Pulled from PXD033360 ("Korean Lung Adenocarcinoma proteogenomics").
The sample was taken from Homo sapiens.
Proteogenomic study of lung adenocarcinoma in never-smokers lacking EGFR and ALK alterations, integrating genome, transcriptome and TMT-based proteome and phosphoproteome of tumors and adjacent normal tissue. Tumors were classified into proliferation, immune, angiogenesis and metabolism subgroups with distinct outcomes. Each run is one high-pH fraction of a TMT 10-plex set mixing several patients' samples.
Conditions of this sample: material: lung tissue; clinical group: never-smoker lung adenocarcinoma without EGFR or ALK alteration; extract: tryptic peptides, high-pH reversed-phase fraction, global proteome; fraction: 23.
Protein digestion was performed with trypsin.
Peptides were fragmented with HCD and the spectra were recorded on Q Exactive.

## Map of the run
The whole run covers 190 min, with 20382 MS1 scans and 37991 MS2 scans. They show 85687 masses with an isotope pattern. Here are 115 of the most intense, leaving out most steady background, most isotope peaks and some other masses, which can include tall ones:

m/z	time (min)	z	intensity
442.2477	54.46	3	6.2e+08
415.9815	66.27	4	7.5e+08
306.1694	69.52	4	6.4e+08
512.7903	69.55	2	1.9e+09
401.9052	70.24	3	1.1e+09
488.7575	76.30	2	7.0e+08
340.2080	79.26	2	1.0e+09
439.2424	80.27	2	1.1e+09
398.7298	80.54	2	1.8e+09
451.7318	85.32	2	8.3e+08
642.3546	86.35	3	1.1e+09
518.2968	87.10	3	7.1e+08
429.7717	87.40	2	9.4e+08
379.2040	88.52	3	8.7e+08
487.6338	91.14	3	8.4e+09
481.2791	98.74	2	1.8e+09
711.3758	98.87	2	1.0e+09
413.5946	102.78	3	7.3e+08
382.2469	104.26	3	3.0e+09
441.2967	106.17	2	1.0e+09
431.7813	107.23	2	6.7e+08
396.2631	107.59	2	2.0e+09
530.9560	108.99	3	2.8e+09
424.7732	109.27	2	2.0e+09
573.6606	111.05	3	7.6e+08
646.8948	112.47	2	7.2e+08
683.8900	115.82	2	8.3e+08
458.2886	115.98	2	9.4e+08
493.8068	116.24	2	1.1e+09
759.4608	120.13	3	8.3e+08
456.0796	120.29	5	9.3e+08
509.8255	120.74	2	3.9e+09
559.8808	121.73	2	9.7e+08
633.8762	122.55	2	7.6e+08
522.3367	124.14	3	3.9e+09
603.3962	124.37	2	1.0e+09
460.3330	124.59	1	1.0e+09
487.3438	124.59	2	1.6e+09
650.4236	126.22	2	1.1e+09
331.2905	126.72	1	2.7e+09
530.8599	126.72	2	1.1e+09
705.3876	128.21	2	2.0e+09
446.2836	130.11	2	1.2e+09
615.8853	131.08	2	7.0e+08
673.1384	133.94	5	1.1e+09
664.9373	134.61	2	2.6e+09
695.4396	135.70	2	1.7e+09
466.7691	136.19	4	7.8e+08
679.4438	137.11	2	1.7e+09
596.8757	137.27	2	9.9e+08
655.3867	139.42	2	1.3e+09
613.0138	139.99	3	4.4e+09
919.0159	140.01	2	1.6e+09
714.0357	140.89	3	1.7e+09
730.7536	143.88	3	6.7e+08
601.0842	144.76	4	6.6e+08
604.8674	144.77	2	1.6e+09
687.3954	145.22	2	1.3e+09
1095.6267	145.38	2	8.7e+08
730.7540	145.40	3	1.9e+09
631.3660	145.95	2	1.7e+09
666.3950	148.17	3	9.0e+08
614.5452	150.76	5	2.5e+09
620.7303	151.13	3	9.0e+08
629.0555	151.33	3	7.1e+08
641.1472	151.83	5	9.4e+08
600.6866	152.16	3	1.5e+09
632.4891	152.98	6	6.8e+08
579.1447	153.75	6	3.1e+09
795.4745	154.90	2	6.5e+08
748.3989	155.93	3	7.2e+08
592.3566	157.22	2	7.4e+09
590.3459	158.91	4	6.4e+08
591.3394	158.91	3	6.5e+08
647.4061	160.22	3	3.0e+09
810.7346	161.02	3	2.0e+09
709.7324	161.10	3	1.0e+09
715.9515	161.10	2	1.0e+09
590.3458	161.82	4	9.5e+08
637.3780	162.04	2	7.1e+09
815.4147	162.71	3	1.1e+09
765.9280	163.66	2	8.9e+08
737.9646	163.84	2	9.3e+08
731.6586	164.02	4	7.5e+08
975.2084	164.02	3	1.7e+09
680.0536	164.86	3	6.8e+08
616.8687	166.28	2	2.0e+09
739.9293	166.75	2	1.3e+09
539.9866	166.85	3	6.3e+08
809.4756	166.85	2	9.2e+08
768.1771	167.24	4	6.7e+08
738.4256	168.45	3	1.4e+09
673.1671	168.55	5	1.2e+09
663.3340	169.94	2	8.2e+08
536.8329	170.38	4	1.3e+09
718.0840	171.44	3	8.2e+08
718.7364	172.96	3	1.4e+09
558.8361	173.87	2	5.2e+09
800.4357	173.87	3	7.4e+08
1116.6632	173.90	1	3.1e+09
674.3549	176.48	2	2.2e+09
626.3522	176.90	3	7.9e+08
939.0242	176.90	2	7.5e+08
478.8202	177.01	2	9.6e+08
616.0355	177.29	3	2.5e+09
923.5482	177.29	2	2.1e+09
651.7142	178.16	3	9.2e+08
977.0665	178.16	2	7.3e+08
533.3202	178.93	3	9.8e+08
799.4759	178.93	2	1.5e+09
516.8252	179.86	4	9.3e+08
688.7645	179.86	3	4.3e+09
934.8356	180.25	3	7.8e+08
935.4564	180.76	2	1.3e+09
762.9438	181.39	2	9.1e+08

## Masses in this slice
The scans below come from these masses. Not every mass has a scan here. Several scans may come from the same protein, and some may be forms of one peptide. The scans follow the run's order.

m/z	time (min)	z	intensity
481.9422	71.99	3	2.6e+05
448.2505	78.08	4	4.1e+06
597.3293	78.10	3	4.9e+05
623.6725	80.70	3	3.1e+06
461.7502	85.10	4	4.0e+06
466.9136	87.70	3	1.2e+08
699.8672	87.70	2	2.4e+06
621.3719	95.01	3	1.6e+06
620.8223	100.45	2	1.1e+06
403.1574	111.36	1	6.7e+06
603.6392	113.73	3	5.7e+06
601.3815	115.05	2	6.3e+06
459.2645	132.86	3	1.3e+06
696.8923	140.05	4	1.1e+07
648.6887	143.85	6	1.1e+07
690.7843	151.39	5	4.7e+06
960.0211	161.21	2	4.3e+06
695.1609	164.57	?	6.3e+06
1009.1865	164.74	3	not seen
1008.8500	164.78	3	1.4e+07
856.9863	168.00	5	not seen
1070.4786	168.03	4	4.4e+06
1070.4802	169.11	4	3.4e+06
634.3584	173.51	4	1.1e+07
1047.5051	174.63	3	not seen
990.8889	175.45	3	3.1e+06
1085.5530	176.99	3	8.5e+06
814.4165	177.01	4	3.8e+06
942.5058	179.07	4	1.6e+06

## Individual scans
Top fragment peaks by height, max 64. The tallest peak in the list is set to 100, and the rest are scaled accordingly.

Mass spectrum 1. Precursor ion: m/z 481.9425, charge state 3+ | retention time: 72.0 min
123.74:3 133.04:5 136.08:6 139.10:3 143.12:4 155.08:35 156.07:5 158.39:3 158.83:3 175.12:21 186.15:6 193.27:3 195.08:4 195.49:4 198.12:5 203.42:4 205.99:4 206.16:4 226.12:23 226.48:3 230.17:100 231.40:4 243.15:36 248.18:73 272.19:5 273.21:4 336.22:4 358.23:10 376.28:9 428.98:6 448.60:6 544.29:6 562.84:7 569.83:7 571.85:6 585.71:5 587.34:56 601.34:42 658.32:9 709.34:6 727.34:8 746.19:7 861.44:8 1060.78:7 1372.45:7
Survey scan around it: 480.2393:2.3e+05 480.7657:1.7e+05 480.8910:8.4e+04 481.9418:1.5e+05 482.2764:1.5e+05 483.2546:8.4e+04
Fragment annotation: none made
Possible sequences: no reliable match

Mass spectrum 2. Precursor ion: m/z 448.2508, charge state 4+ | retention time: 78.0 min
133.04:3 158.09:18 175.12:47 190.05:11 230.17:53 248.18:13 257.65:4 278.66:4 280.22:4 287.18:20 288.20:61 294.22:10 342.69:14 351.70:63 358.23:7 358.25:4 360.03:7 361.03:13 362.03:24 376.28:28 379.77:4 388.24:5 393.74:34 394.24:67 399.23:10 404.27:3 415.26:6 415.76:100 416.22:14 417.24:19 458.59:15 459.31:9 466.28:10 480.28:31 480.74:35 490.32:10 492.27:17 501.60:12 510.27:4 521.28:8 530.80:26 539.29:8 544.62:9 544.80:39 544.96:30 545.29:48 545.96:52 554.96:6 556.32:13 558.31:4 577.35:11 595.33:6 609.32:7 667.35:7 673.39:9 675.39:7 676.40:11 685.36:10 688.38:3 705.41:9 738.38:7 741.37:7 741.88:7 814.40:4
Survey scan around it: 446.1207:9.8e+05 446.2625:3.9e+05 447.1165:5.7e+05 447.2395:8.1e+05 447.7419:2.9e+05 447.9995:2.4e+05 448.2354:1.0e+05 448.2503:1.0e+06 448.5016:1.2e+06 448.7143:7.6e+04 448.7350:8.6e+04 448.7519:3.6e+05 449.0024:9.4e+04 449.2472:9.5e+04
Fragment annotation: 175.12 [y1], 288.20 [y2], 417.24 [y3], 287.18 [y4²⁺], 351.70 [y5²⁺], 416.22 [y6²⁺], 480.74 [y7²⁺], 294.22 [b1²⁺], 358.25 [b2²⁺], 415.76 [b3²⁺], 480.28 [b4²⁺], 544.80 [b5²⁺], 609.32 [b6²⁺], 458.59 [b7³⁺], 501.60 [b8³⁺], 158.09 [y1-NH3], 399.23 [y3-H2O], 556.32 [y4-NH3], 278.66 [y4-NH3²⁺], 685.36 [y5-NH3], 342.69 [y5-H2O²⁺], 814.40 [y6-NH3], 230.17 [tag ion]
Possible sequences:
#1 [TMT6plex]-K[TMT6plex]QDEEERELR | 0.99
Source protein: RNA polymerase-associated protein CTR9 homolog (CTR9, Q6PD62)

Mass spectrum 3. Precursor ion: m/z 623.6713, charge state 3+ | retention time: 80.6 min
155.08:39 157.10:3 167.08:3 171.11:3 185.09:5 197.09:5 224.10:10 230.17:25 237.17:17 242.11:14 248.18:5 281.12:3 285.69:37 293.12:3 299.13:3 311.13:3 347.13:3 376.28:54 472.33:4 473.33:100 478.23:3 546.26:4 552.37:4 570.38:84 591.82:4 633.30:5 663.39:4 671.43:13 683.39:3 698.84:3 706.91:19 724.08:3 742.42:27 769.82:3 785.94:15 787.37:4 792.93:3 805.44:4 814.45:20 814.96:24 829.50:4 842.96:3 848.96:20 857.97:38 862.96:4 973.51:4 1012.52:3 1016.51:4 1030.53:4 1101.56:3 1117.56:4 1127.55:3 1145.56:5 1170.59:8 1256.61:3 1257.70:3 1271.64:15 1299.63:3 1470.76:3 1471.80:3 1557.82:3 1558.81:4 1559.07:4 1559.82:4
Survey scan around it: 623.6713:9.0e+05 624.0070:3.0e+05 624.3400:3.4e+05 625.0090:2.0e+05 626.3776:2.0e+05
Fragment annotation: 376.28 [y1], 473.33 [y2], 237.17 [y2²⁺], 570.38 [y3], 285.69 [y3²⁺], 671.43 [y4], 829.50 [y6], 663.39 [y11²⁺], 706.91 [y12²⁺], 742.42 [y13²⁺], 785.94 [y14²⁺], 814.45 [y15²⁺], 857.97 [y16²⁺], 155.08 [b2], 242.11 [b3], 299.13 [b4], 787.37 [b9], 1127.55 [b13], 1299.63 [b15], 698.84 [b16²⁺], 552.37 [y3-H2O], 805.44 [y15-H2O²⁺], 848.96 [y16-H2O²⁺], 224.10 [b3-H2O], 281.12 [b4-H2O], 1271.64 [a15], 157.10 [int(GV)], 167.08 [int(PS-H2O)], 185.09 [int(PS)], 230.17 [tag ion], 814.96 [y15²⁺ iso1]
Possible sequences:
#1 GPSGSASSRPGVSATPPK[TMT6plex] | 0.99
Source protein: Microtubule-associated protein 1S (MAP1S, Q66K74)

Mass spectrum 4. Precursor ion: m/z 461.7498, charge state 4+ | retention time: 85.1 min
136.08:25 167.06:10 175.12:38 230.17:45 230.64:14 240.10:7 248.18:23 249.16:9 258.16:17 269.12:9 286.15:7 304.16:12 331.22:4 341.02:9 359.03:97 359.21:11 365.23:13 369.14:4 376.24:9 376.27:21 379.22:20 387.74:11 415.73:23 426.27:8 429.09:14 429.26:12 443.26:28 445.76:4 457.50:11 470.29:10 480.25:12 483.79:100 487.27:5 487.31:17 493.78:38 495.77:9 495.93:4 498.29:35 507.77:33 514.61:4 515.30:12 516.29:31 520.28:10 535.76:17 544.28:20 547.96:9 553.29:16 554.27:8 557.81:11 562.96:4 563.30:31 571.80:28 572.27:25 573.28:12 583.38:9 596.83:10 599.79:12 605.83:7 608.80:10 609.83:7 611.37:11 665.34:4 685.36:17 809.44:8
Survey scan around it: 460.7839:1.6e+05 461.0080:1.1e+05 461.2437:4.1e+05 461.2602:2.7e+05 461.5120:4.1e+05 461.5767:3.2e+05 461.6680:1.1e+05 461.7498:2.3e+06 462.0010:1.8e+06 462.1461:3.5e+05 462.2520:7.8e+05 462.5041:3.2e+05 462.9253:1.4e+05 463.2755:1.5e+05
Fragment annotation: 175.12 [y1], 304.16 [y2], 230.64 [y3²⁺], 415.73 [y6²⁺], 480.25 [y7²⁺], 544.28 [y8²⁺], 608.80 [y9²⁺], 665.34 [y10²⁺], 495.93 [y11³⁺], 359.21 [b1], 258.16 [b2²⁺], 379.22 [b4²⁺], 443.26 [b5²⁺], 507.77 [b6²⁺], 571.80 [b7²⁺], 286.15 [y2-H2O], 572.27 [y4-NH3], 685.36 [y5-NH3], 535.76 [y8-NH3²⁺], 599.79 [y9-H2O²⁺], 498.29 [b2-NH3], 611.37 [b3-NH3], 563.30 [b7-NH3²⁺], 331.22 [a1], 457.50 [precursor-NH3⁴⁺], 230.17 [tag ion]
Possible sequences:
#1 [TMT6plex]-ERLEQEQLERER | 0.98
Source protein: Protein enabled homolog (ENAH, Q8N8S7)

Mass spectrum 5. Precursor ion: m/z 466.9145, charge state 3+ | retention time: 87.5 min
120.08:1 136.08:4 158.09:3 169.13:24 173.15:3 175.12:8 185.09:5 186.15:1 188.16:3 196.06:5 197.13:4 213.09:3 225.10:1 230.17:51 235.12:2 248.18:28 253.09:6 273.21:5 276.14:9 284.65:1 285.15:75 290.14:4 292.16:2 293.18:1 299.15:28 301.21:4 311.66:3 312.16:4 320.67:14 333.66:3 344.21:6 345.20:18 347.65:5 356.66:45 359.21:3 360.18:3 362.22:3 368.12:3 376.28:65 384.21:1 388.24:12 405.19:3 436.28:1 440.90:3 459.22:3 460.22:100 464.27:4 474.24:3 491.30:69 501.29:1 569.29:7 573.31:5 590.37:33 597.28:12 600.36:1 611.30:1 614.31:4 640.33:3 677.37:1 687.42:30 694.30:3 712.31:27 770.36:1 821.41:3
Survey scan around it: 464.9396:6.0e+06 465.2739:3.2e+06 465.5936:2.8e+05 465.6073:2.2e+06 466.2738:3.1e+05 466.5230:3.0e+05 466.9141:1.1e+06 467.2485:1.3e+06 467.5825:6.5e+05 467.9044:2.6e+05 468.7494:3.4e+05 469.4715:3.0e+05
Fragment annotation: 376.28 [y1], 491.30 [y2], 590.37 [y3], 687.42 [y4], 344.21 [y4²⁺], 345.20 [b1], 460.22 [b2], 597.28 [b3], 299.15 [b3²⁺], 712.31 [b4], 356.66 [b4²⁺], 405.19 [b5²⁺], 290.14 [b3-H2O²⁺], 694.30 [b4-H2O], 347.65 [b4-H2O²⁺], 569.29 [a3], 169.13 [int(PV-CO)], 185.09 [int(DP-CO)], 197.13 [int(PV)], 213.09 [int(DP)], 225.10 [int(DH-CO)], 253.09 [int(DH)], 312.16 [int(DPV)], 368.12 [int(DHD)], 230.17 [tag ion]
Possible sequences:
#1 [TMT6plex]-DDHDPVDK[TMT6plex] | 0.99
Source protein: Heterogeneous nuclear ribonucleoproteins A2/B1 (HNRNPA2B1, P22626)

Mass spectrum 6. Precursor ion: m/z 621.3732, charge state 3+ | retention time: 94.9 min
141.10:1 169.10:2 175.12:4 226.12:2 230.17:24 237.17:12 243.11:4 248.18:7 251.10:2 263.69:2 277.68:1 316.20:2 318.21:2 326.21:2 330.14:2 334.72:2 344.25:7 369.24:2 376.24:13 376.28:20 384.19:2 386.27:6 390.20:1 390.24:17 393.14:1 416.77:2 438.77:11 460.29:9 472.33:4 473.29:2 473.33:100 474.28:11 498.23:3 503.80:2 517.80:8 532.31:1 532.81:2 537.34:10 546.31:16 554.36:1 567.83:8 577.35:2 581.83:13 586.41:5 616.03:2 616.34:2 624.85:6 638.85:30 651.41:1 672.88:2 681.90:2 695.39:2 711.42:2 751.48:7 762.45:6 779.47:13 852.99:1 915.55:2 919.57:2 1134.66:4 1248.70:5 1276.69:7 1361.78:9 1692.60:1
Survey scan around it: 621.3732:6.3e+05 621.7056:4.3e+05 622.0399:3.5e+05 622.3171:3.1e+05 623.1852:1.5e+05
Fragment annotation: 376.28 [y1], 473.33 [y2], 237.17 [y2²⁺], 586.41 [y3], 915.55 [y7], 386.27 [b1], 554.36 [b3], 277.68 [b3²⁺], 651.41 [b4], 326.21 [b4²⁺], 779.47 [b5], 390.24 [b5²⁺], 438.77 [b6²⁺], 474.28 [b7²⁺], 517.80 [b8²⁺], 546.31 [b9²⁺], 581.83 [b10²⁺], 1276.69 [b11], 638.85 [b11²⁺], 695.39 [b12²⁺], 1361.78 [y12-H2O], 537.34 [b3-NH3], 762.45 [b5-NH3], 751.48 [a5], 1248.70 [a11], 141.10 [int(PA-CO)], 169.10 [int(PA)], 226.12 [int(PQ)], 243.11 [int(GAN)], 330.14 [int(SGAN)], 384.19 [int(QPAS)], 498.23 [int(PASGAN)], 230.17 [tag ion]
Possible sequences:
#1 [TMT6plex]-RPAPQPASGANIPK[TMT6plex] | 0.99
Source protein: Triacylglycerol hydrolase DDHD2 (DDHD2, O94830)

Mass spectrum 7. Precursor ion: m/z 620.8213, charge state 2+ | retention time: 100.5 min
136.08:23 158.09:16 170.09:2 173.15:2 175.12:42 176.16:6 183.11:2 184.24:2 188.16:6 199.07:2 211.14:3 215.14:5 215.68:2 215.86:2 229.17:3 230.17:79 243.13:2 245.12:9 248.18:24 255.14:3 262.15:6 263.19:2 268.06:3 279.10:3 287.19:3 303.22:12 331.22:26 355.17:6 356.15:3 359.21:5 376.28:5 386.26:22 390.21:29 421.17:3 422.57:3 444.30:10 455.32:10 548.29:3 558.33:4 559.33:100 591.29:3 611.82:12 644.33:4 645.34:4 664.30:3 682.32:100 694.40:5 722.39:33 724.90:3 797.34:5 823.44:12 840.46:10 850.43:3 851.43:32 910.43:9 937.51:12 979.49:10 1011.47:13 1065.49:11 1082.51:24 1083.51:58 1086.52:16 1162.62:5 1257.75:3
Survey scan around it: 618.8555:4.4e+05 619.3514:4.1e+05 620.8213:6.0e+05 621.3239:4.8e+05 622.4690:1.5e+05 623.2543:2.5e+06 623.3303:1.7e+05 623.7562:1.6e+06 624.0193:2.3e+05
Fragment annotation: 175.12 [y1], 262.15 [y2], 390.21 [y3], 682.32 [y5], 797.34 [y6], 910.43 [y7], 331.22 [b1], 444.30 [b2], 559.33 [b3], 722.39 [b4], 851.43 [b5], 979.49 [b6], 158.09 [y1-NH3], 245.12 [y2-NH3], 664.30 [y5-H2O], 303.22 [a1], 694.40 [a4], 823.44 [a5], 611.82 [precursor-H2O²⁺], 279.10 [int(DY)], 421.17 [int(YEQ)], 136.08 [Imm-Y], 230.17 [tag ion]
Possible sequences:
#1 [TMT6plex]-TLDYEQSR | 0.99
Source protein: Protocadherin Fat 1 (FAT1, Q14517)

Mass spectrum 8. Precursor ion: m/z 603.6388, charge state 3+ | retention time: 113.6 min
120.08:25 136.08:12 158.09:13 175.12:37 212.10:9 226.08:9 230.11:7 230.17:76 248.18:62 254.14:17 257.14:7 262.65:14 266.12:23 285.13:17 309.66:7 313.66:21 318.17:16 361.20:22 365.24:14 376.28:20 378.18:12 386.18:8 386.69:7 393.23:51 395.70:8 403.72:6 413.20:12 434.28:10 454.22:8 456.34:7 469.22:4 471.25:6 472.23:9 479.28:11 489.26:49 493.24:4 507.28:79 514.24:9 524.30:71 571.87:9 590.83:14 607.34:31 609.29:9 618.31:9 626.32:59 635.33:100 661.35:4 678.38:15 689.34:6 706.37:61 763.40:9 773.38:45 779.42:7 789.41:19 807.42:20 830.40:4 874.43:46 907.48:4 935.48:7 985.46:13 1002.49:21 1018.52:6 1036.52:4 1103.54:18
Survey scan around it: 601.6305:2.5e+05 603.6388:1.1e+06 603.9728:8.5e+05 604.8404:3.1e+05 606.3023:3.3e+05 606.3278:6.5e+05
Fragment annotation: 175.12 [y1], 361.20 [y2], 489.26 [y3], 626.32 [y4], 313.66 [y4²⁺], 773.38 [y5], 874.43 [y6], 1002.49 [y7], 1103.54 [y8], 393.23 [b1], 507.28 [b2], 635.33 [b3], 706.37 [b4], 807.42 [b5], 935.48 [b6], 1036.52 [b7], 158.09 [y1-NH3], 471.25 [y3-H2O], 472.23 [y3-NH3], 609.29 [y4-NH3], 985.46 [y7-NH3], 493.24 [y7-NH3²⁺], 618.31 [b3-NH3], 689.34 [b4-NH3], 789.41 [b5-H2O], 1018.52 [b7-H2O], 365.24 [a1], 479.28 [a2], 607.34 [a3], 678.38 [a4], 779.42 [a5], 907.48 [a6], 212.10 [int(TQ-H2O)], 230.11 [int(TQ)], 257.14 [int(FH-CO)], 266.12 [int(HQ)], 285.13 [int(FH)], 386.18 [int(TFH)], 413.20 [int(FHQ)], 514.24 [int(QTFH)], 120.08 [Imm-F], 136.08 [Imm-Y], 230.17 [tag ion]
Possible sequences:
#1 [TMT6plex]-YNQATQTFHQWR | 0.99
Source protein: Protein enabled homolog (ENAH, Q8N8S7)

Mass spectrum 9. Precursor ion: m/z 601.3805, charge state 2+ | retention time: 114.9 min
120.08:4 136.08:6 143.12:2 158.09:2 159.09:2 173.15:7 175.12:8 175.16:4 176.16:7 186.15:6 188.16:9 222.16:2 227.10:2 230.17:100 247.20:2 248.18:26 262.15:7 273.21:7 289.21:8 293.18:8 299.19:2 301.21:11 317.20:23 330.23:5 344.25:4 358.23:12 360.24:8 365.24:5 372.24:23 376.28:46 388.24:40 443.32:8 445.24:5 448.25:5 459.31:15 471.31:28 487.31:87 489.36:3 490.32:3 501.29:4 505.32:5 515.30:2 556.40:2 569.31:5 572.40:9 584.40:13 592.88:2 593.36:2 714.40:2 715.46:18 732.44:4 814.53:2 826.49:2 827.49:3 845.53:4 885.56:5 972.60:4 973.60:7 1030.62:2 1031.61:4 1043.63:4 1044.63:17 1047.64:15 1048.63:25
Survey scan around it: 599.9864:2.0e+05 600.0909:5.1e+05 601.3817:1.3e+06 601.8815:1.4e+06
Fragment annotation: 376.28 [y1], 505.32 [y2], 715.46 [y4], 358.23 [y4²⁺], 814.53 [y5], 885.56 [y6], 317.20 [b1], 388.24 [b2], 487.31 [b3], 826.49 [b6], 289.21 [a1], 360.24 [a2], 459.31 [a3], 230.17 [tag ion]
Possible sequences:
#1 [TMT6plex]-SAVIPEK[TMT6plex] | 0.85
#2 another sequence or form | 0.15
Source protein: STAM-binding protein (STAMBP, O95630)

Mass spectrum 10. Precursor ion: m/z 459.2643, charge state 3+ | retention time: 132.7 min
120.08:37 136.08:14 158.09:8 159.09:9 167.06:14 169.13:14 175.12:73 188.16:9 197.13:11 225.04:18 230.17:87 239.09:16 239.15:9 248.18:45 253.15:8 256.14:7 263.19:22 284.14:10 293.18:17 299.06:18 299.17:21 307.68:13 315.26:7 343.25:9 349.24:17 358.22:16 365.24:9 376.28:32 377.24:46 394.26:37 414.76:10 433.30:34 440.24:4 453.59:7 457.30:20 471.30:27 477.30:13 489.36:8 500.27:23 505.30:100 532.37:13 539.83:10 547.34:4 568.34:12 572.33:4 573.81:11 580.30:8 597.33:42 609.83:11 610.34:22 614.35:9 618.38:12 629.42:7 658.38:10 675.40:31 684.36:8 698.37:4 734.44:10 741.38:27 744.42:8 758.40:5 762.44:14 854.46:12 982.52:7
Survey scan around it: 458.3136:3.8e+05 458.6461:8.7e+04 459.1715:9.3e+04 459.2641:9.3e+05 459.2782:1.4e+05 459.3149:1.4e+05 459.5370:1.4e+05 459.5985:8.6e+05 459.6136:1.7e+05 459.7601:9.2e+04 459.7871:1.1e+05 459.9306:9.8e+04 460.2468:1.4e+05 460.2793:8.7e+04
Fragment annotation: 175.12 [y1], 614.35 [y4], 307.68 [y4²⁺], 758.40 [y6], 500.27 [y8²⁺], 377.24 [b1], 505.30 [b2], 618.38 [b3], 675.40 [b4], 762.44 [b5], 158.09 [y1-NH3], 597.33 [y4-NH3], 299.17 [y4-NH3²⁺], 684.36 [y5-NH3], 741.38 [y6-NH3], 854.46 [y7-NH3], 982.52 [y8-NH3], 658.38 [b4-NH3], 744.42 [b5-H2O], 349.24 [a1], 477.30 [a2], 734.44 [a5], 453.59 [precursor-NH3³⁺], 256.14 [int(PW-CO)], 284.14 [int(PW)], 440.24 [int(PWR)], 120.08 [Imm-F], 159.09 [Imm-W], 230.17 [tag ion]
Possible sequences:
#1 [TMT6plex]-FQLGSPWRR | 0.99
Source protein: Aldehyde dehydrogenase, mitochondrial (ALDH2, P05091)

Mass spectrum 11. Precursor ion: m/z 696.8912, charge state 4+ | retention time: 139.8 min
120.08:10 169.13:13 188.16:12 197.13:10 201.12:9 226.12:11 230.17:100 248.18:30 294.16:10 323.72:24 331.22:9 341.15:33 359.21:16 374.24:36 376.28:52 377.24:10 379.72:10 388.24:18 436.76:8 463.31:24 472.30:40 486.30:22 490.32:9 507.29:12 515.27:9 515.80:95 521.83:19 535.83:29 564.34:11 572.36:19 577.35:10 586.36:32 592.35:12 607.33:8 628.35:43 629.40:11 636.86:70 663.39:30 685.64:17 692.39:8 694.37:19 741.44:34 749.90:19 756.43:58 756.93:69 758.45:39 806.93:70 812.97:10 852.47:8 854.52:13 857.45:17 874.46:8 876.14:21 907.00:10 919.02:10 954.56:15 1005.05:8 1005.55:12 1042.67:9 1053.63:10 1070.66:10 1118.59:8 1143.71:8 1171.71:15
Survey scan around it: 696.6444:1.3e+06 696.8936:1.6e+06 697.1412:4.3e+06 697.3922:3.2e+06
Fragment annotation: 376.28 [y1], 463.31 [y2], 592.35 [y3], 663.39 [y4], 515.80 [y8²⁺], 636.86 [y10²⁺], 694.37 [y11²⁺], 806.93 [y13²⁺], 857.45 [y14²⁺], 1005.05 [y17²⁺], 377.24 [b1], 490.32 [b2], 323.72 [b3²⁺], 388.24 [b4²⁺], 436.76 [b5²⁺], 486.30 [b6²⁺], 1070.66 [b7], 535.83 [b7²⁺], 1171.71 [b8], 586.36 [b8²⁺], 756.43 [b11²⁺], 812.97 [b12²⁺], 507.29 [y8-NH3²⁺], 628.35 [y10-NH3²⁺], 629.40 [b3-NH3], 379.72 [b4-NH3²⁺], 954.56 [b6-NH3], 1053.63 [b7-NH3], 577.35 [b8-H2O²⁺], 1042.67 [a7], 1143.71 [a8], 692.39 [precursor-NH3⁴⁺], 169.13 [int(PV-CO)], 197.13 [int(PV)], 201.12 [int(VT)], 226.12 [int(PQ)], 341.15 [int(PQD)], 120.08 [Imm-F], 230.17 [tag ion], 756.93 [b11²⁺ iso1], 1005.55 [y17²⁺ iso1]
Possible sequences:
#1 [TMT6plex]-FLREPVVTPQDLEGPGRAESK[TMT6plex] as its M+1 isotope | 0.99
Source protein: Microtubule-associated protein 1S (MAP1S, Q66K74)

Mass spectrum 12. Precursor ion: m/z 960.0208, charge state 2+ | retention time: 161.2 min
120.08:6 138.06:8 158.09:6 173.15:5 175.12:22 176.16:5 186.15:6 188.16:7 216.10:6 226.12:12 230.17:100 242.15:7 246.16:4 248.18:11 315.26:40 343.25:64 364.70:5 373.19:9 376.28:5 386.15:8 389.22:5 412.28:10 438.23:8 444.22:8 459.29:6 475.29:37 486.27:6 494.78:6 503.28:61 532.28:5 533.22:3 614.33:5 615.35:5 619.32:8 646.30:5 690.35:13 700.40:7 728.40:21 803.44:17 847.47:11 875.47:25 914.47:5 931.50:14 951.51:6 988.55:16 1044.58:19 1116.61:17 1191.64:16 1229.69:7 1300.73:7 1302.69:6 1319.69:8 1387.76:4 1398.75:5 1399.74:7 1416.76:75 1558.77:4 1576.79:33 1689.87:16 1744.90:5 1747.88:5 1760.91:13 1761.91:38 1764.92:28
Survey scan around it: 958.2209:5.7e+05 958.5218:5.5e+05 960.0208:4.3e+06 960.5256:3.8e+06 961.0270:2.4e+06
Fragment annotation: 175.12 [y1], 246.16 [y2], 532.28 [y5], 619.32 [y6], 690.35 [y7], 803.44 [y8], 931.50 [y9], 1044.58 [y10], 1191.64 [y11], 1319.69 [y12], 1416.76 [y13], 1576.79 [y14], 343.25 [b1], 503.28 [b2], 728.40 [b4], 875.47 [b5], 988.55 [b6], 1116.61 [b7], 1229.69 [b8], 1300.73 [b9], 1387.76 [b10], 158.09 [y1-NH3], 444.22 [y4-NH3], 914.47 [y9-NH3], 1302.69 [y12-NH3], 1398.75 [y13-H2O], 1399.74 [y13-NH3], 1558.77 [y14-H2O], 315.26 [a1], 475.29 [a2], 700.40 [a4], 847.47 [a5], 951.51 [precursor-NH3²⁺], 216.10 [int(NT)], 226.12 [int(PQ)], 242.15 [int(LQ)], 373.19 [int(PQF)], 386.15 [int(C[Carbamidomethyl]PQ)], 389.22 [int(QFL)], 486.27 [int(PQFL)], 533.22 [int(C[Carbamidomethyl]PQF)], 614.33 [int(PQFLQ)], 120.08 [Imm-F], 230.17 [tag ion]
Possible sequences:
#1 [TMT6plex]-LC[Carbamidomethyl]PQFLQLASANTAR | 0.99
Source protein: STAM-binding protein (STAMBP, O95630)

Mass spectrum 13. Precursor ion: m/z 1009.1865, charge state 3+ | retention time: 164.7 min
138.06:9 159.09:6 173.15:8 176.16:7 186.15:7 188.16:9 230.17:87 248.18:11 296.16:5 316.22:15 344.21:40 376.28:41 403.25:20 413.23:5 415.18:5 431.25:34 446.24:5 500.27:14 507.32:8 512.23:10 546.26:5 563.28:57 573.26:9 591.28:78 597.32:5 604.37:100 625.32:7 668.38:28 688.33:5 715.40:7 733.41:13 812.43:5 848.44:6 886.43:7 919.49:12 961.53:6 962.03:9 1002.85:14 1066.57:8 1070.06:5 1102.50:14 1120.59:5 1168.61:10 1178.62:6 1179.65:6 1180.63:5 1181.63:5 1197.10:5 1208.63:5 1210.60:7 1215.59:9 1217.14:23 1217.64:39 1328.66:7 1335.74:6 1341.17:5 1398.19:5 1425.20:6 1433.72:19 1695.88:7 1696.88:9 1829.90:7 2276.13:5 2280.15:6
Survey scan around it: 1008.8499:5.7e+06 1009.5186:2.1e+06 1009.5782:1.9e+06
Fragment annotation: 376.28 [y1], 507.32 [y2], 604.37 [y3], 733.41 [y4], 919.49 [y5], 1066.57 [y6], 1179.65 [y7], 1335.74 [y8], 668.38 [y8²⁺], 1695.88 [y12], 848.44 [y12²⁺], 961.53 [y14²⁺], 1168.61 [y18²⁺], 1217.14 [y19²⁺], 344.21 [b1], 431.25 [b2], 591.28 [b3], 688.33 [b4], 886.43 [b6], 1102.50 [b8], 1215.59 [b9], 1328.66 [b10], 1210.60 [b19²⁺], 715.40 [y4-H2O], 1208.63 [y19-NH3²⁺], 413.23 [b2-H2O], 573.26 [b3-H2O], 316.22 [a1], 403.25 [a2], 563.28 [a3], 1002.85 [precursor-NH3³⁺], 296.16 [int(PPT)], 415.18 [int(PTSE)], 512.23 [int(PPTSE)], 625.32 [int(PPTSEL)], 159.09 [Imm-W], 230.17 [tag ion], 962.03 [y14²⁺ iso1], 1217.64 [y19²⁺ iso1], 1696.88 [y12 iso1]
Possible sequences:
#1 [TMT6plex]-NSC[Carbamidomethyl]PPTSELLGTSDRLFWEPMK[TMT6plex] as its M+2 isotope | 0.99
Source protein: Glutathione peroxidase 3 (GPX3, P22352)

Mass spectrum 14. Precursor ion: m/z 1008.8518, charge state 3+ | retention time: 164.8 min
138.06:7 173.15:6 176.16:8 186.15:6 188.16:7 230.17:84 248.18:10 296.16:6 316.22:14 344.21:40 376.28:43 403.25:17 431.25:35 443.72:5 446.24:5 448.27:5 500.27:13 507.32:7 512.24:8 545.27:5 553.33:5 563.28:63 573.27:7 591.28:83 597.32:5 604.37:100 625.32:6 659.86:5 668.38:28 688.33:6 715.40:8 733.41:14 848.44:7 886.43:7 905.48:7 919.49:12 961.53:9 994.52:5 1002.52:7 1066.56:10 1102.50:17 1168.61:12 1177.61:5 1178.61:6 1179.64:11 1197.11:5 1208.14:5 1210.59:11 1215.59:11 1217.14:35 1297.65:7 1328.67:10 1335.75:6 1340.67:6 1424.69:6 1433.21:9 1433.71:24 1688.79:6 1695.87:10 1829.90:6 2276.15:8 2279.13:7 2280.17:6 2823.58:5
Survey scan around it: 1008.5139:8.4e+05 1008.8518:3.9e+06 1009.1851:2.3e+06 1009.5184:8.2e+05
Fragment annotation: 376.28 [y1], 507.32 [y2], 604.37 [y3], 733.41 [y4], 919.49 [y5], 1066.56 [y6], 1179.64 [y7], 1335.75 [y8], 668.38 [y8²⁺], 1695.87 [y12], 848.44 [y12²⁺], 961.53 [y14²⁺], 1168.61 [y18²⁺], 1217.14 [y19²⁺], 1340.67 [y21²⁺], 344.21 [b1], 431.25 [b2], 591.28 [b3], 688.33 [b4], 886.43 [b6], 1102.50 [b8], 1215.59 [b9], 1328.67 [b10], 1688.79 [b14], 1210.59 [b19²⁺], 715.40 [y4-H2O], 659.86 [y8-NH3²⁺], 1208.14 [y19-H2O²⁺], 573.27 [b3-H2O], 316.22 [a1], 403.25 [a2], 563.28 [a3], 1002.52 [precursor-H2O³⁺], 296.16 [int(PPT)], 512.24 [int(PPTSE)], 625.32 [int(PPTSEL)], 230.17 [tag ion]
Possible sequences:
#1 [TMT6plex]-NSC[Carbamidomethyl]PPTSELLGTSDRLFWEPMK[TMT6plex] as its M+1 isotope | 0.99
Source protein: Glutathione peroxidase 3 (GPX3, P22352)

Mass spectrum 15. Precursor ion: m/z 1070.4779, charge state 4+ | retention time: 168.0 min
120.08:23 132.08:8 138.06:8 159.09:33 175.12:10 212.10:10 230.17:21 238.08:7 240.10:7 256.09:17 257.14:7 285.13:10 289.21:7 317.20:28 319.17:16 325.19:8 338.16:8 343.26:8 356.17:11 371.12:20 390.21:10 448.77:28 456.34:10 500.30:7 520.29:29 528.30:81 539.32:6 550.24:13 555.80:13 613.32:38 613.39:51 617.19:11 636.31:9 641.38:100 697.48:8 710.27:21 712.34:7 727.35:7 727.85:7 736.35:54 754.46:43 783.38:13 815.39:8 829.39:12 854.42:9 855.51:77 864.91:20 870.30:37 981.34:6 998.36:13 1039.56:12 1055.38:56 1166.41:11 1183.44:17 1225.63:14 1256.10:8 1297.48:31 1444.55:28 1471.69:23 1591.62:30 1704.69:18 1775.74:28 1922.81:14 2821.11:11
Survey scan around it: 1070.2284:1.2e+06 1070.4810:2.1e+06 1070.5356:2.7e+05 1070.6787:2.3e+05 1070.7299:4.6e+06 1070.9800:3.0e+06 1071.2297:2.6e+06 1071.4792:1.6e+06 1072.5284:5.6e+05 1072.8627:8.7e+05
Fragment annotation: 175.12 [y1], 319.17 [y3], 390.21 [y4], 550.24 [y5], 710.27 [y6], 870.30 [y7], 998.36 [y8], 1055.38 [y9], 1183.44 [y10], 1297.48 [y11], 1444.55 [y12], 1591.62 [y13], 1704.69 [y14], 1775.74 [y15], 1922.81 [y16], 317.20 [b1], 528.30 [b3], 641.38 [b4], 754.46 [b5], 981.34 [y8-NH3], 1166.41 [y10-NH3], 1039.56 [b8-CH4SO], 1225.63 [b10-CH4SO], 1471.69 [b12-CH4SO], 289.21 [a1], 500.30 [a3], 613.39 [a4], 212.10 [int(PN)], 257.14 [int(HF-CO)], 285.13 [int(HF)], 325.19 [int(PNI)], 356.17 [int(AHF)], 120.08 [Imm-F], 159.09 [Imm-W], 230.17 [tag ion]
Possible sequences:
#1 [TMT6plex]-SPNIIM[Oxidation]SDADMDWAVEQAHFALFFNQGQC[Carbamidomethyl]C[Carbamidomethyl]C[Carbamidomethyl]AGSR | 0.60
#2 [TMT6plex]-SPNIIMSDADM[Oxidation]DWAVEQAHFALFFNQGQC[Carbamidomethyl]C[Carbamidomethyl]C[Carbamidomethyl]AGSR | 0.35
Source protein: Aldehyde dehydrogenase, mitochondrial (ALDH2, P05091)

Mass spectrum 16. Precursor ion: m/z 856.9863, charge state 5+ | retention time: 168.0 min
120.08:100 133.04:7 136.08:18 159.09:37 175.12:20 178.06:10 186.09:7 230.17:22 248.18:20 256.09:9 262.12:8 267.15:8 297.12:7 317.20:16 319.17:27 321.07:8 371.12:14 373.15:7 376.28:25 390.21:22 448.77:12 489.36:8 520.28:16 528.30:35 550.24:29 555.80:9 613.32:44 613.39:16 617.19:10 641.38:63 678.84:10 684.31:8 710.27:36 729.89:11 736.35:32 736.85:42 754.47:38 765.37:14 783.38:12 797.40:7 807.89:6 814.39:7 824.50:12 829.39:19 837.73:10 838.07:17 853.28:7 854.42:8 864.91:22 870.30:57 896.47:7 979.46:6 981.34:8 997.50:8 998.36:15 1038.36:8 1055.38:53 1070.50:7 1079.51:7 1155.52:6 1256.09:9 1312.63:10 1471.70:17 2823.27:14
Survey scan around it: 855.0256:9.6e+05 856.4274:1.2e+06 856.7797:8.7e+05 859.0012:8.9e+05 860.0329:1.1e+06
Fragment annotation: 175.12 [y1], 319.17 [y3], 390.21 [y4], 550.24 [y5], 710.27 [y6], 870.30 [y7], 998.36 [y8], 1055.38 [y9], 317.20 [b1], 528.30 [b3], 641.38 [b4], 754.47 [b5], 853.28 [y7-NH3], 981.34 [y8-NH3], 1038.36 [y9-NH3], 1471.70 [b12-CH4SO], 613.39 [a4], 186.09 [int(QG)], 262.12 [int(FN)], 321.07 [int(C[Carbamidomethyl]C[Carbamidomethyl])], 373.15 [int(DWA)], 120.08 [Imm-F], 133.04 [Imm-C(cam)], 159.09 [Imm-W], 230.17 [tag ion]
Possible sequences:
#1 [TMT6plex]-SPNIIM[Oxidation]SDADMDWAVEQAHFALFFNQGQC[Carbamidomethyl]C[Carbamidomethyl]C[Carbamidomethyl]AGSR as its M+2 isotope | 0.55
#2 [TMT6plex]-SPNIIMSDADM[Oxidation]DWAVEQAHFALFFNQGQC[Carbamidomethyl]C[Carbamidomethyl]C[Carbamidomethyl]AGSR as its M+2 isotope | 0.30
#3 another sequence or form | 0.15
Source protein: Aldehyde dehydrogenase, mitochondrial (ALDH2, P05091)

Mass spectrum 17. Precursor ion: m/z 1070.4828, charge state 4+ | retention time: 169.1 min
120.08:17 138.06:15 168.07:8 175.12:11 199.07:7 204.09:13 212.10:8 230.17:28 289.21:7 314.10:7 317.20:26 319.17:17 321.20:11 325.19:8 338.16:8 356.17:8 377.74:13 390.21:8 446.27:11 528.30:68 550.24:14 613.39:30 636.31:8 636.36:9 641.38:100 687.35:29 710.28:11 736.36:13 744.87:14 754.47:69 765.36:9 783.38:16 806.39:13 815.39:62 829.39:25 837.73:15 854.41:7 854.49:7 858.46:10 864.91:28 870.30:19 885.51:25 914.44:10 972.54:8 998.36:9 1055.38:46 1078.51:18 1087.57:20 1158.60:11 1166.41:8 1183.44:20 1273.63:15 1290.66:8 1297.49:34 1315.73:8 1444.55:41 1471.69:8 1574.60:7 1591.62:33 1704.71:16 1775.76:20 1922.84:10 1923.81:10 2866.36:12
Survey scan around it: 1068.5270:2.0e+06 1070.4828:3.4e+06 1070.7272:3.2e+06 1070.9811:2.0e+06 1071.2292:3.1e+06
Fragment annotation: 175.12 [y1], 319.17 [y3], 390.21 [y4], 550.24 [y5], 710.28 [y6], 870.30 [y7], 998.36 [y8], 1055.38 [y9], 1183.44 [y10], 1297.49 [y11], 1444.55 [y12], 1591.62 [y13], 1704.71 [y14], 1775.76 [y15], 317.20 [b1], 528.30 [b3], 641.38 [b4], 754.47 [b5], 885.51 [b6], 972.54 [b7], 1087.57 [b8], 1158.60 [b9], 1273.63 [b10], 1166.41 [y10-NH3], 1574.60 [y13-NH3], 1471.69 [b12-CH4SO], 289.21 [a1], 613.39 [a4], 212.10 [int(PN)], 325.19 [int(PNI)], 356.17 [int(AHF)], 120.08 [Imm-F], 230.17 [tag ion]
Possible sequences:
#1 [TMT6plex]-SPNIIMSDADM[Oxidation]DWAVEQAHFALFFNQGQC[Carbamidomethyl]C[Carbamidomethyl]C[Carbamidomethyl]AGSR | 0.90
Source protein: Aldehyde dehydrogenase, mitochondrial (ALDH2, P05091)

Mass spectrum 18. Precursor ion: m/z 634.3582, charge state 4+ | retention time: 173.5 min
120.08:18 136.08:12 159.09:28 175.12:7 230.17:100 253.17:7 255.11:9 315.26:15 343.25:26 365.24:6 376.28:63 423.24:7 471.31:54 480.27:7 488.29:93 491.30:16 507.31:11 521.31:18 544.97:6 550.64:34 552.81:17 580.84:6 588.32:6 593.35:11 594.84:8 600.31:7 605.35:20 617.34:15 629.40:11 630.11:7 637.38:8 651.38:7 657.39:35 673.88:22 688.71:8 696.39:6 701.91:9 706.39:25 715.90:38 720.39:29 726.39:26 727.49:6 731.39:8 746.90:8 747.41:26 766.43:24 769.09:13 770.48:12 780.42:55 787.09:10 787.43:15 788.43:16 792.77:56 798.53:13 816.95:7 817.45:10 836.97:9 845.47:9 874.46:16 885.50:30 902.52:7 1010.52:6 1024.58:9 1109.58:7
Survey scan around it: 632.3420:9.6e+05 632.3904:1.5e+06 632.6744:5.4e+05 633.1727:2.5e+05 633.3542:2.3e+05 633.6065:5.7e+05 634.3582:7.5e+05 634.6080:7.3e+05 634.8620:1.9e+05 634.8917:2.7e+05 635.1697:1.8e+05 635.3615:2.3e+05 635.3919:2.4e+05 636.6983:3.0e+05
Fragment annotation: 376.28 [y1], 491.30 [y2], 605.35 [y3], 706.39 [y4], 488.29 [y6²⁺], 552.81 [y7²⁺], 617.34 [y8²⁺], 673.88 [y9²⁺], 747.41 [y10²⁺], 550.64 [y11³⁺], 688.71 [y14³⁺], 731.39 [y15³⁺], 343.25 [b1], 471.31 [b2], 657.39 [b3], 770.48 [b4], 885.50 [b5], 521.31 [b6²⁺], 594.84 [b7²⁺], 651.38 [b8²⁺], 715.90 [b9²⁺], 780.42 [b10²⁺], 836.97 [b11²⁺], 720.39 [b15³⁺], 588.32 [y3-NH3], 845.47 [y5-NH3], 423.24 [y5-NH3²⁺], 816.95 [y11-NH3²⁺], 874.46 [y12-NH3²⁺], 1024.58 [b6-NH3], 315.26 [a1], 629.40 [a3], 630.11 [precursor-NH3⁴⁺], 120.08 [Imm-F], 159.09 [Imm-W], 230.17 [tag ion], 817.45 [y11-NH3²⁺ iso1]
Possible sequences:
#1 [TMT6plex]-IQWIDRFIEELRTNDK[TMT6plex] | 0.99
Source protein: Ubiquitin carboxyl-terminal hydrolase 9X (USP9X, Q93008)

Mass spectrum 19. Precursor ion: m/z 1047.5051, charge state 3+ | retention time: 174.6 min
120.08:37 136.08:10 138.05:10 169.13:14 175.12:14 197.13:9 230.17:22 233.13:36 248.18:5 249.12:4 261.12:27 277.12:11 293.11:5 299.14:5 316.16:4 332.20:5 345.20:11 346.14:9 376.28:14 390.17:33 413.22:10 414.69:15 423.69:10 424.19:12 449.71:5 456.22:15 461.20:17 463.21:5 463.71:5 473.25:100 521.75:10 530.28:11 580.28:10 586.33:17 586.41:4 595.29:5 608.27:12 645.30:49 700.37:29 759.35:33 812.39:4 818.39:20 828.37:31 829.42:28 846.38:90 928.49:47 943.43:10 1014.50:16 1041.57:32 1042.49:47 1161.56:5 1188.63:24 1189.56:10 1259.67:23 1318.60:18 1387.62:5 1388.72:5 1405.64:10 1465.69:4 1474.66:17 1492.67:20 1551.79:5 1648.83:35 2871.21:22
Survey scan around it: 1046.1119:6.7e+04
Fragment annotation: 175.12 [y1], 473.25 [y5], 586.33 [y6], 700.37 [y7], 829.42 [y8], 928.49 [y9], 1041.57 [y10], 1188.63 [y11], 1259.67 [y12], 1388.72 [y13], 1551.79 [y14], 1648.83 [y15], 345.20 [b1], 530.28 [b3], 645.30 [b4], 759.35 [b5], 846.38 [b6], 943.43 [b7], 1042.49 [b8], 1189.56 [b9], 1318.60 [b10], 1405.64 [b11], 1492.67 [b12], 456.22 [y5-NH3], 812.39 [y8-NH3], 828.37 [b6-H2O], 1387.62 [b11-H2O], 1474.66 [b12-H2O], 818.39 [a6], 1014.50 [a8], 169.13 [int(PV-CO)], 197.13 [int(PV)], 233.13 [int(PY-CO)], 249.12 [int(FE-CO)], 261.12 [int(PY)], 277.12 [int(FE)], 293.11 [int(YE)], 299.14 [int(NSP)], 332.20 [int(AFI)], 390.17 [int(PYE)], 461.20 [int(PYEA)], 608.27 [int(PYEAF)], 120.08 [Imm-F], 136.08 [Imm-Y], 230.17 [tag ion]
Possible sequences:
#1 [TMT6plex]-DANDNSPVFESSPYEAFIVENLPGGSR | 0.99
Source protein: Protocadherin Fat 1 (FAT1, Q14517)

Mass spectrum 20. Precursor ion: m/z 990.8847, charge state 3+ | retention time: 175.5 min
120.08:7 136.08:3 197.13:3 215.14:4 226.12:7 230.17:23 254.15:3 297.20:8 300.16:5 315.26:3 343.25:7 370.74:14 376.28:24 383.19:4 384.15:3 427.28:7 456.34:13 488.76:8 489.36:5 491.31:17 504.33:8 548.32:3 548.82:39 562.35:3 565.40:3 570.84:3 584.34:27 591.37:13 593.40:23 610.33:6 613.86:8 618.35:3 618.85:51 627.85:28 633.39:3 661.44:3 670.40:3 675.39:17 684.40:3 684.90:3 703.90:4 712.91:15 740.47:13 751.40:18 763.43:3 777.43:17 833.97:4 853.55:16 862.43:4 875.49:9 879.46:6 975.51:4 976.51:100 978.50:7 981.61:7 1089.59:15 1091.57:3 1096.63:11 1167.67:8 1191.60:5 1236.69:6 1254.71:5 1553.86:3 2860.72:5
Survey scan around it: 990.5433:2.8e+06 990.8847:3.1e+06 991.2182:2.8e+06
Fragment annotation: 376.28 [y1], 504.33 [y2], 591.37 [y3], 751.40 [y4], 879.46 [y5], 976.51 [y6], 488.76 [y6²⁺], 1089.59 [y7], 343.25 [b1], 456.34 [b2], 593.40 [b3], 297.20 [b3²⁺], 740.47 [b4], 370.74 [b4²⁺], 853.55 [b5], 427.28 [b5²⁺], 981.61 [b6], 491.31 [b6²⁺], 1096.63 [b7], 548.82 [b7²⁺], 1167.67 [b8], 584.34 [b8²⁺], 1254.71 [b9], 627.85 [b9²⁺], 684.40 [b10²⁺], 712.91 [b11²⁺], 1553.86 [b12], 777.43 [b12²⁺], 833.97 [b13²⁺], 862.43 [y5-NH3], 1236.69 [b9-H2O], 618.85 [b9-H2O²⁺], 675.39 [b10-H2O²⁺], 703.90 [b11-H2O²⁺], 875.49 [b14-H2O²⁺], 315.26 [a1], 565.40 [a3], 197.13 [int(LT-H2O)], 215.14 [int(LT)], 226.12 [int(PQ)], 300.16 [int(IGE)], 120.08 [Imm-F], 230.17 [tag ion], 684.90 [b10²⁺ iso1]
Possible sequences:
#1 [TMT6plex]-ILHFLQDASIGELTLIPQC[Carbamidomethyl]SQK[TMT6plex] as its M+1 isotope | 0.90
Source protein: SWI/SNF-related matrix-associated actin-dependent regulator of chromatin subfamily A containing DEAD/H box 1 (SMARCAD1, Q9H4L7)

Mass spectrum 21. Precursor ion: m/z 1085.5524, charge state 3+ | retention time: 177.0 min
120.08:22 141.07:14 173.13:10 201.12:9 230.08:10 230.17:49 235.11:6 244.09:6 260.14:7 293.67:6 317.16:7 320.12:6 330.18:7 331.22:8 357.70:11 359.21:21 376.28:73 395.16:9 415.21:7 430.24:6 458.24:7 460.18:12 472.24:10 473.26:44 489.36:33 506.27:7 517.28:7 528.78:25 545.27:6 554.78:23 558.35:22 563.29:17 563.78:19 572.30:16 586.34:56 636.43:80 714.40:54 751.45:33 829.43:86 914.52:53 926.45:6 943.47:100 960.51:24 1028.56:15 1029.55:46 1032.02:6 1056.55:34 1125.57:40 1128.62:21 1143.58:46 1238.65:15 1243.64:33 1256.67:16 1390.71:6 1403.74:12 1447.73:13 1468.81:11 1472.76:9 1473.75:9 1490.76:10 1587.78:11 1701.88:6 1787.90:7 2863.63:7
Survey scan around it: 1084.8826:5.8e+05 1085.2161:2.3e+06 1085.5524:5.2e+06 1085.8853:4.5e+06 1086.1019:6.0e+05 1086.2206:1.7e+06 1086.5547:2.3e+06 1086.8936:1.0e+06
Fragment annotation: 376.28 [y1], 489.36 [y2], 636.43 [y3], 751.45 [y4], 914.52 [y5], 1029.55 [y6], 1128.62 [y7], 1243.64 [y8], 1390.71 [y9], 1447.73 [y10], 359.21 [b1], 473.26 [b2], 586.34 [b3], 714.40 [b4], 829.43 [b5], 943.47 [b6], 1056.55 [b7], 1143.58 [b8], 1256.67 [b9], 1403.74 [b10], 1490.76 [b11], 506.27 [y6-H2O²⁺], 1587.78 [y12-CH4SO], 1787.90 [y14-CH4SO], 1125.57 [b8-H2O], 1238.65 [b9-H2O], 1472.76 [b11-H2O], 1473.75 [b11-NH3], 331.22 [a1], 558.35 [a3], 1028.56 [a7], 173.13 [int(IS-CO)], 201.12 [int(IS)], 230.08 [int(DN)], 235.11 [int(FS)], 244.09 [int(QD)], 320.12 [int(GFD)], 120.08 [Imm-F], 230.17 [tag ion]
Possible sequences:
#1 [TMT6plex]-ENIQDNISLFSLGM[Oxidation]GFDVDYDFLK[TMT6plex] | 0.99
Source protein: Inter-alpha-trypsin inhibitor heavy chain H2 (ITIH2, P19823)

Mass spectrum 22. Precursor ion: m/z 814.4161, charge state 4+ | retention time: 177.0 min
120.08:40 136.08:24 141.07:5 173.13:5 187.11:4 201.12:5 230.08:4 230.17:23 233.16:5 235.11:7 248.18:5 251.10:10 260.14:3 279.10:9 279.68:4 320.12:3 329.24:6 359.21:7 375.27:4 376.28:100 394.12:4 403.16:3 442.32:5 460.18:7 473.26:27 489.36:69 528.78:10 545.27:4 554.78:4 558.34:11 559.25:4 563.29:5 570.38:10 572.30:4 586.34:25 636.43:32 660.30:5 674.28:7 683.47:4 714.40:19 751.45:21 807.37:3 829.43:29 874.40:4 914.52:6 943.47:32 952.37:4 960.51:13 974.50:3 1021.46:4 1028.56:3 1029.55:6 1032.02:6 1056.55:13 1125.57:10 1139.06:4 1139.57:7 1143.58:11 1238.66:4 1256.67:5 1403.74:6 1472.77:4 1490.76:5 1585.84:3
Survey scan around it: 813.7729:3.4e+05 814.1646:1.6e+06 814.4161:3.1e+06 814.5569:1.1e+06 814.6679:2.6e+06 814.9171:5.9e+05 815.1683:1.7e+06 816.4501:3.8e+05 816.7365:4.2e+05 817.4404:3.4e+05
Same neutral mass as scan 21, in a different charge state and at about the same time. Recurring here: that scan's b10, b11, y1, y2, y3, y4, y5 and y6.
Fragment annotation: 376.28 [y1], 489.36 [y2], 636.43 [y3], 751.45 [y4], 914.52 [y5], 1029.55 [y6], 359.21 [b1], 473.26 [b2], 586.34 [b3], 714.40 [b4], 829.43 [b5], 943.47 [b6], 1056.55 [b7], 1143.58 [b8], 1256.67 [b9], 1403.74 [b10], 1490.76 [b11], 1125.57 [b8-H2O], 1238.66 [b9-H2O], 1472.77 [b11-H2O], 1585.84 [b12-H2O], 558.34 [a3], 1028.56 [a7], 173.13 [int(IS-CO)], 201.12 [int(IS)], 230.08 [int(DN)], 235.11 [int(FS)], 251.10 [int(DY-CO)], 279.10 [int(DY)], 320.12 [int(GFD)], 394.12 [int(DYD)], 120.08 [Imm-F], 136.08 [Imm-Y], 230.17 [tag ion]
Possible sequences:
#1 [TMT6plex]-ENIQDNISLFSLGM[Oxidation]GFDVDYDFLK[TMT6plex] | 0.99
Source protein: Inter-alpha-trypsin inhibitor heavy chain H2 (ITIH2, P19823)

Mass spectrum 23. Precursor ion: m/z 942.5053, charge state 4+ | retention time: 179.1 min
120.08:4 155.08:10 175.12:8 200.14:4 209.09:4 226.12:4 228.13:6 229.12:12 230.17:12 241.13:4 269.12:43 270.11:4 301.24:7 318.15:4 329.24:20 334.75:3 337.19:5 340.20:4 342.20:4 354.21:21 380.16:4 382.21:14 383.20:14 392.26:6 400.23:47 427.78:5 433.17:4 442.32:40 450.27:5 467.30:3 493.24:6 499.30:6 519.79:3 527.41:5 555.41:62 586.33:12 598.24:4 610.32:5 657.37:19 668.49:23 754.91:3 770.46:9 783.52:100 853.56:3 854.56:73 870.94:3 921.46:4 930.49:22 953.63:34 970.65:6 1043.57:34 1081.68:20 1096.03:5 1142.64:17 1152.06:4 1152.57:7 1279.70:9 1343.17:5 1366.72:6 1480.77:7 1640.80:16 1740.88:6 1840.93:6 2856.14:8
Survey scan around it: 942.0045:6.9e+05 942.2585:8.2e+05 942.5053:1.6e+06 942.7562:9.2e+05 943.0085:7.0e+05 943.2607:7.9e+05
Fragment annotation: 175.12 [y1], 400.23 [y4], 499.30 [y5], 586.33 [y6], 657.37 [y7], 770.46 [y8], 930.49 [y9], 1043.57 [y10], 1142.64 [y11], 1279.70 [y12], 1366.72 [y13], 1480.77 [y14], 1640.80 [y15], 1840.93 [y17], 1152.06 [y21²⁺], 329.24 [b1], 442.32 [b2], 555.41 [b3], 668.49 [b4], 783.52 [b5], 854.56 [b6], 953.63 [b7], 1081.68 [b8], 383.20 [y4-NH3], 301.24 [a1], 527.41 [a3], 155.08 [int(PG)], 200.14 [int(VQ-CO)], 226.12 [int(QP)], 228.13 [int(VQ)], 229.12 [int(ID)], 269.12 [int(PGN)], 342.20 [int(IID)], 382.21 [int(VQPG)], 610.32 [int(PGNILD)], 120.08 [Imm-F], 230.17 [tag ion], 1152.57 [y21²⁺ iso1]
Possible sequences:
#1 [TMT6plex]-VLIIDAVQPGNILDSFTVC[Carbamidomethyl]NSHVLC[Carbamidomethyl]IASVPGAR as its M+2 isotope | 0.65
#2 [TMT6plex]-VLIIDAVQPGN[Deamidated]ILDSFTVC[Carbamidomethyl]NSHVLC[Carbamidomethyl]IASVPGAR as its M+1 isotope | 0.30
Source protein: C-Jun-amino-terminal kinase-interacting protein 4 (SPAG9, O60271)

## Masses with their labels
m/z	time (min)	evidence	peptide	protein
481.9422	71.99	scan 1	not assigned	-
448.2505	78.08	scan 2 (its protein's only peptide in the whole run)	[TMT6plex]-K[TMT6plex]QDEEERELR	CTR9 (rests on one peptide)
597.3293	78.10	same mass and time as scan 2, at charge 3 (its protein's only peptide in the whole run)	[TMT6plex]-K[TMT6plex]QDEEERELR	CTR9 (rests on one peptide)
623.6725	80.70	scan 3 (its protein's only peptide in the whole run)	GPSGSASSRPGVSATPPK[TMT6plex]	MAP1S (rests on one peptide)
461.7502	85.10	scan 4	[TMT6plex]-ERLEQEQLERER	ENAH
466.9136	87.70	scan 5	[TMT6plex]-DDHDPVDK[TMT6plex]	HNRNPA2B1
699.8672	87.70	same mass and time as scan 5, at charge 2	[TMT6plex]-DDHDPVDK[TMT6plex]	HNRNPA2B1
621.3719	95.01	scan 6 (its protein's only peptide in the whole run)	[TMT6plex]-RPAPQPASGANIPK[TMT6plex]	DDHD2 (rests on one peptide)
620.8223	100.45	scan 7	[TMT6plex]-TLDYEQSR	FAT1
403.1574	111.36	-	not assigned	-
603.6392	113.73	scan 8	[TMT6plex]-YNQATQTFHQWR	ENAH
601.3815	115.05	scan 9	[TMT6plex]-SAVIPEK[TMT6plex]	STAMBP
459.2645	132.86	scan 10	[TMT6plex]-FQLGSPWRR	ALDH2
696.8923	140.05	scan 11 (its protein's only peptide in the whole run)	[TMT6plex]-FLREPVVTPQDLEGPGRAESK[TMT6plex] as its M+1 isotope	MAP1S (rests on one peptide)
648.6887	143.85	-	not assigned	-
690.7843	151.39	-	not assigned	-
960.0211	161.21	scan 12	[TMT6plex]-LC[Carbamidomethyl]PQFLQLASANTAR	STAMBP
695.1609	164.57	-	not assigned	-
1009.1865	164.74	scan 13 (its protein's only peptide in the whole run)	[TMT6plex]-NSC[Carbamidomethyl]PPTSELLGTSDRLFWEPMK[TMT6plex] as its M+2 isotope	GPX3 (rests on one peptide)
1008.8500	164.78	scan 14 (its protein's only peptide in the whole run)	[TMT6plex]-NSC[Carbamidomethyl]PPTSELLGTSDRLFWEPMK[TMT6plex] as its M+1 isotope	GPX3 (rests on one peptide)
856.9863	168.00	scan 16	[TMT6plex]-SPNIIM[Oxidation]SDADMDWAVEQAHFALFFNQGQC[Carbamidomethyl]C[Carbamidomethyl]C[Carbamidomethyl]AGSR as its M+2 isotope (site uncertain)	ALDH2
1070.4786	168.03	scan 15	[TMT6plex]-SPNIIM[Oxidation]SDADMDWAVEQAHFALFFNQGQC[Carbamidomethyl]C[Carbamidomethyl]C[Carbamidomethyl]AGSR (site uncertain)	ALDH2
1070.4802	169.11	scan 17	[TMT6plex]-SPNIIMSDADM[Oxidation]DWAVEQAHFALFFNQGQC[Carbamidomethyl]C[Carbamidomethyl]C[Carbamidomethyl]AGSR	ALDH2
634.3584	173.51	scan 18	[TMT6plex]-IQWIDRFIEELRTNDK[TMT6plex]	USP9X
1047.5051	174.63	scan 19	[TMT6plex]-DANDNSPVFESSPYEAFIVENLPGGSR	FAT1
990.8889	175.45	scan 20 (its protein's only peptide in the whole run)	[TMT6plex]-ILHFLQDASIGELTLIPQC[Carbamidomethyl]SQK[TMT6plex] as its M+1 isotope	SMARCAD1 (rests on one peptide)
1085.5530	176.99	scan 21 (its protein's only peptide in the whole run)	[TMT6plex]-ENIQDNISLFSLGM[Oxidation]GFDVDYDFLK[TMT6plex]	ITIH2 (rests on one peptide)
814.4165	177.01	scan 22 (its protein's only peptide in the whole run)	[TMT6plex]-ENIQDNISLFSLGM[Oxidation]GFDVDYDFLK[TMT6plex]	ITIH2 (rests on one peptide)
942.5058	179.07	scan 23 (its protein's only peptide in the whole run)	[TMT6plex]-VLIIDAVQPGNILDSFTVC[Carbamidomethyl]NSHVLC[Carbamidomethyl]IASVPGAR as its M+2 isotope (uncertain)	SPAG9 (rests on one peptide)

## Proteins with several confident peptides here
- Scans 3 and 11: 2 peptides of Microtubule-associated protein 1S (MAP1S, Q66K74). These scans cover residues 453-473 and 927-944 of its 1059 residues.
- Scans 4 and 8: 2 peptides of Protein enabled homolog (ENAH, Q8N8S7). These scans cover residues 70-81 and 184-195 of its 591 residues.
- Scans 7 and 19: 2 peptides of Protocadherin Fat 1 (FAT1, Q14517). These scans cover residues 2347-2354 and 2801-2827 of its 4588 residues.
- Scans 9 and 12: 2 peptides of STAM-binding protein (STAMBP, O95630). These scans cover residues 82-88 and 263-277 of its 424 residues.
- Scans 10, 15, 16 and 17: 2 peptides of Aldehyde dehydrogenase, mitochondrial (ALDH2, P05091). These scans cover residues 87-95 and 290-324 of its 517 residues.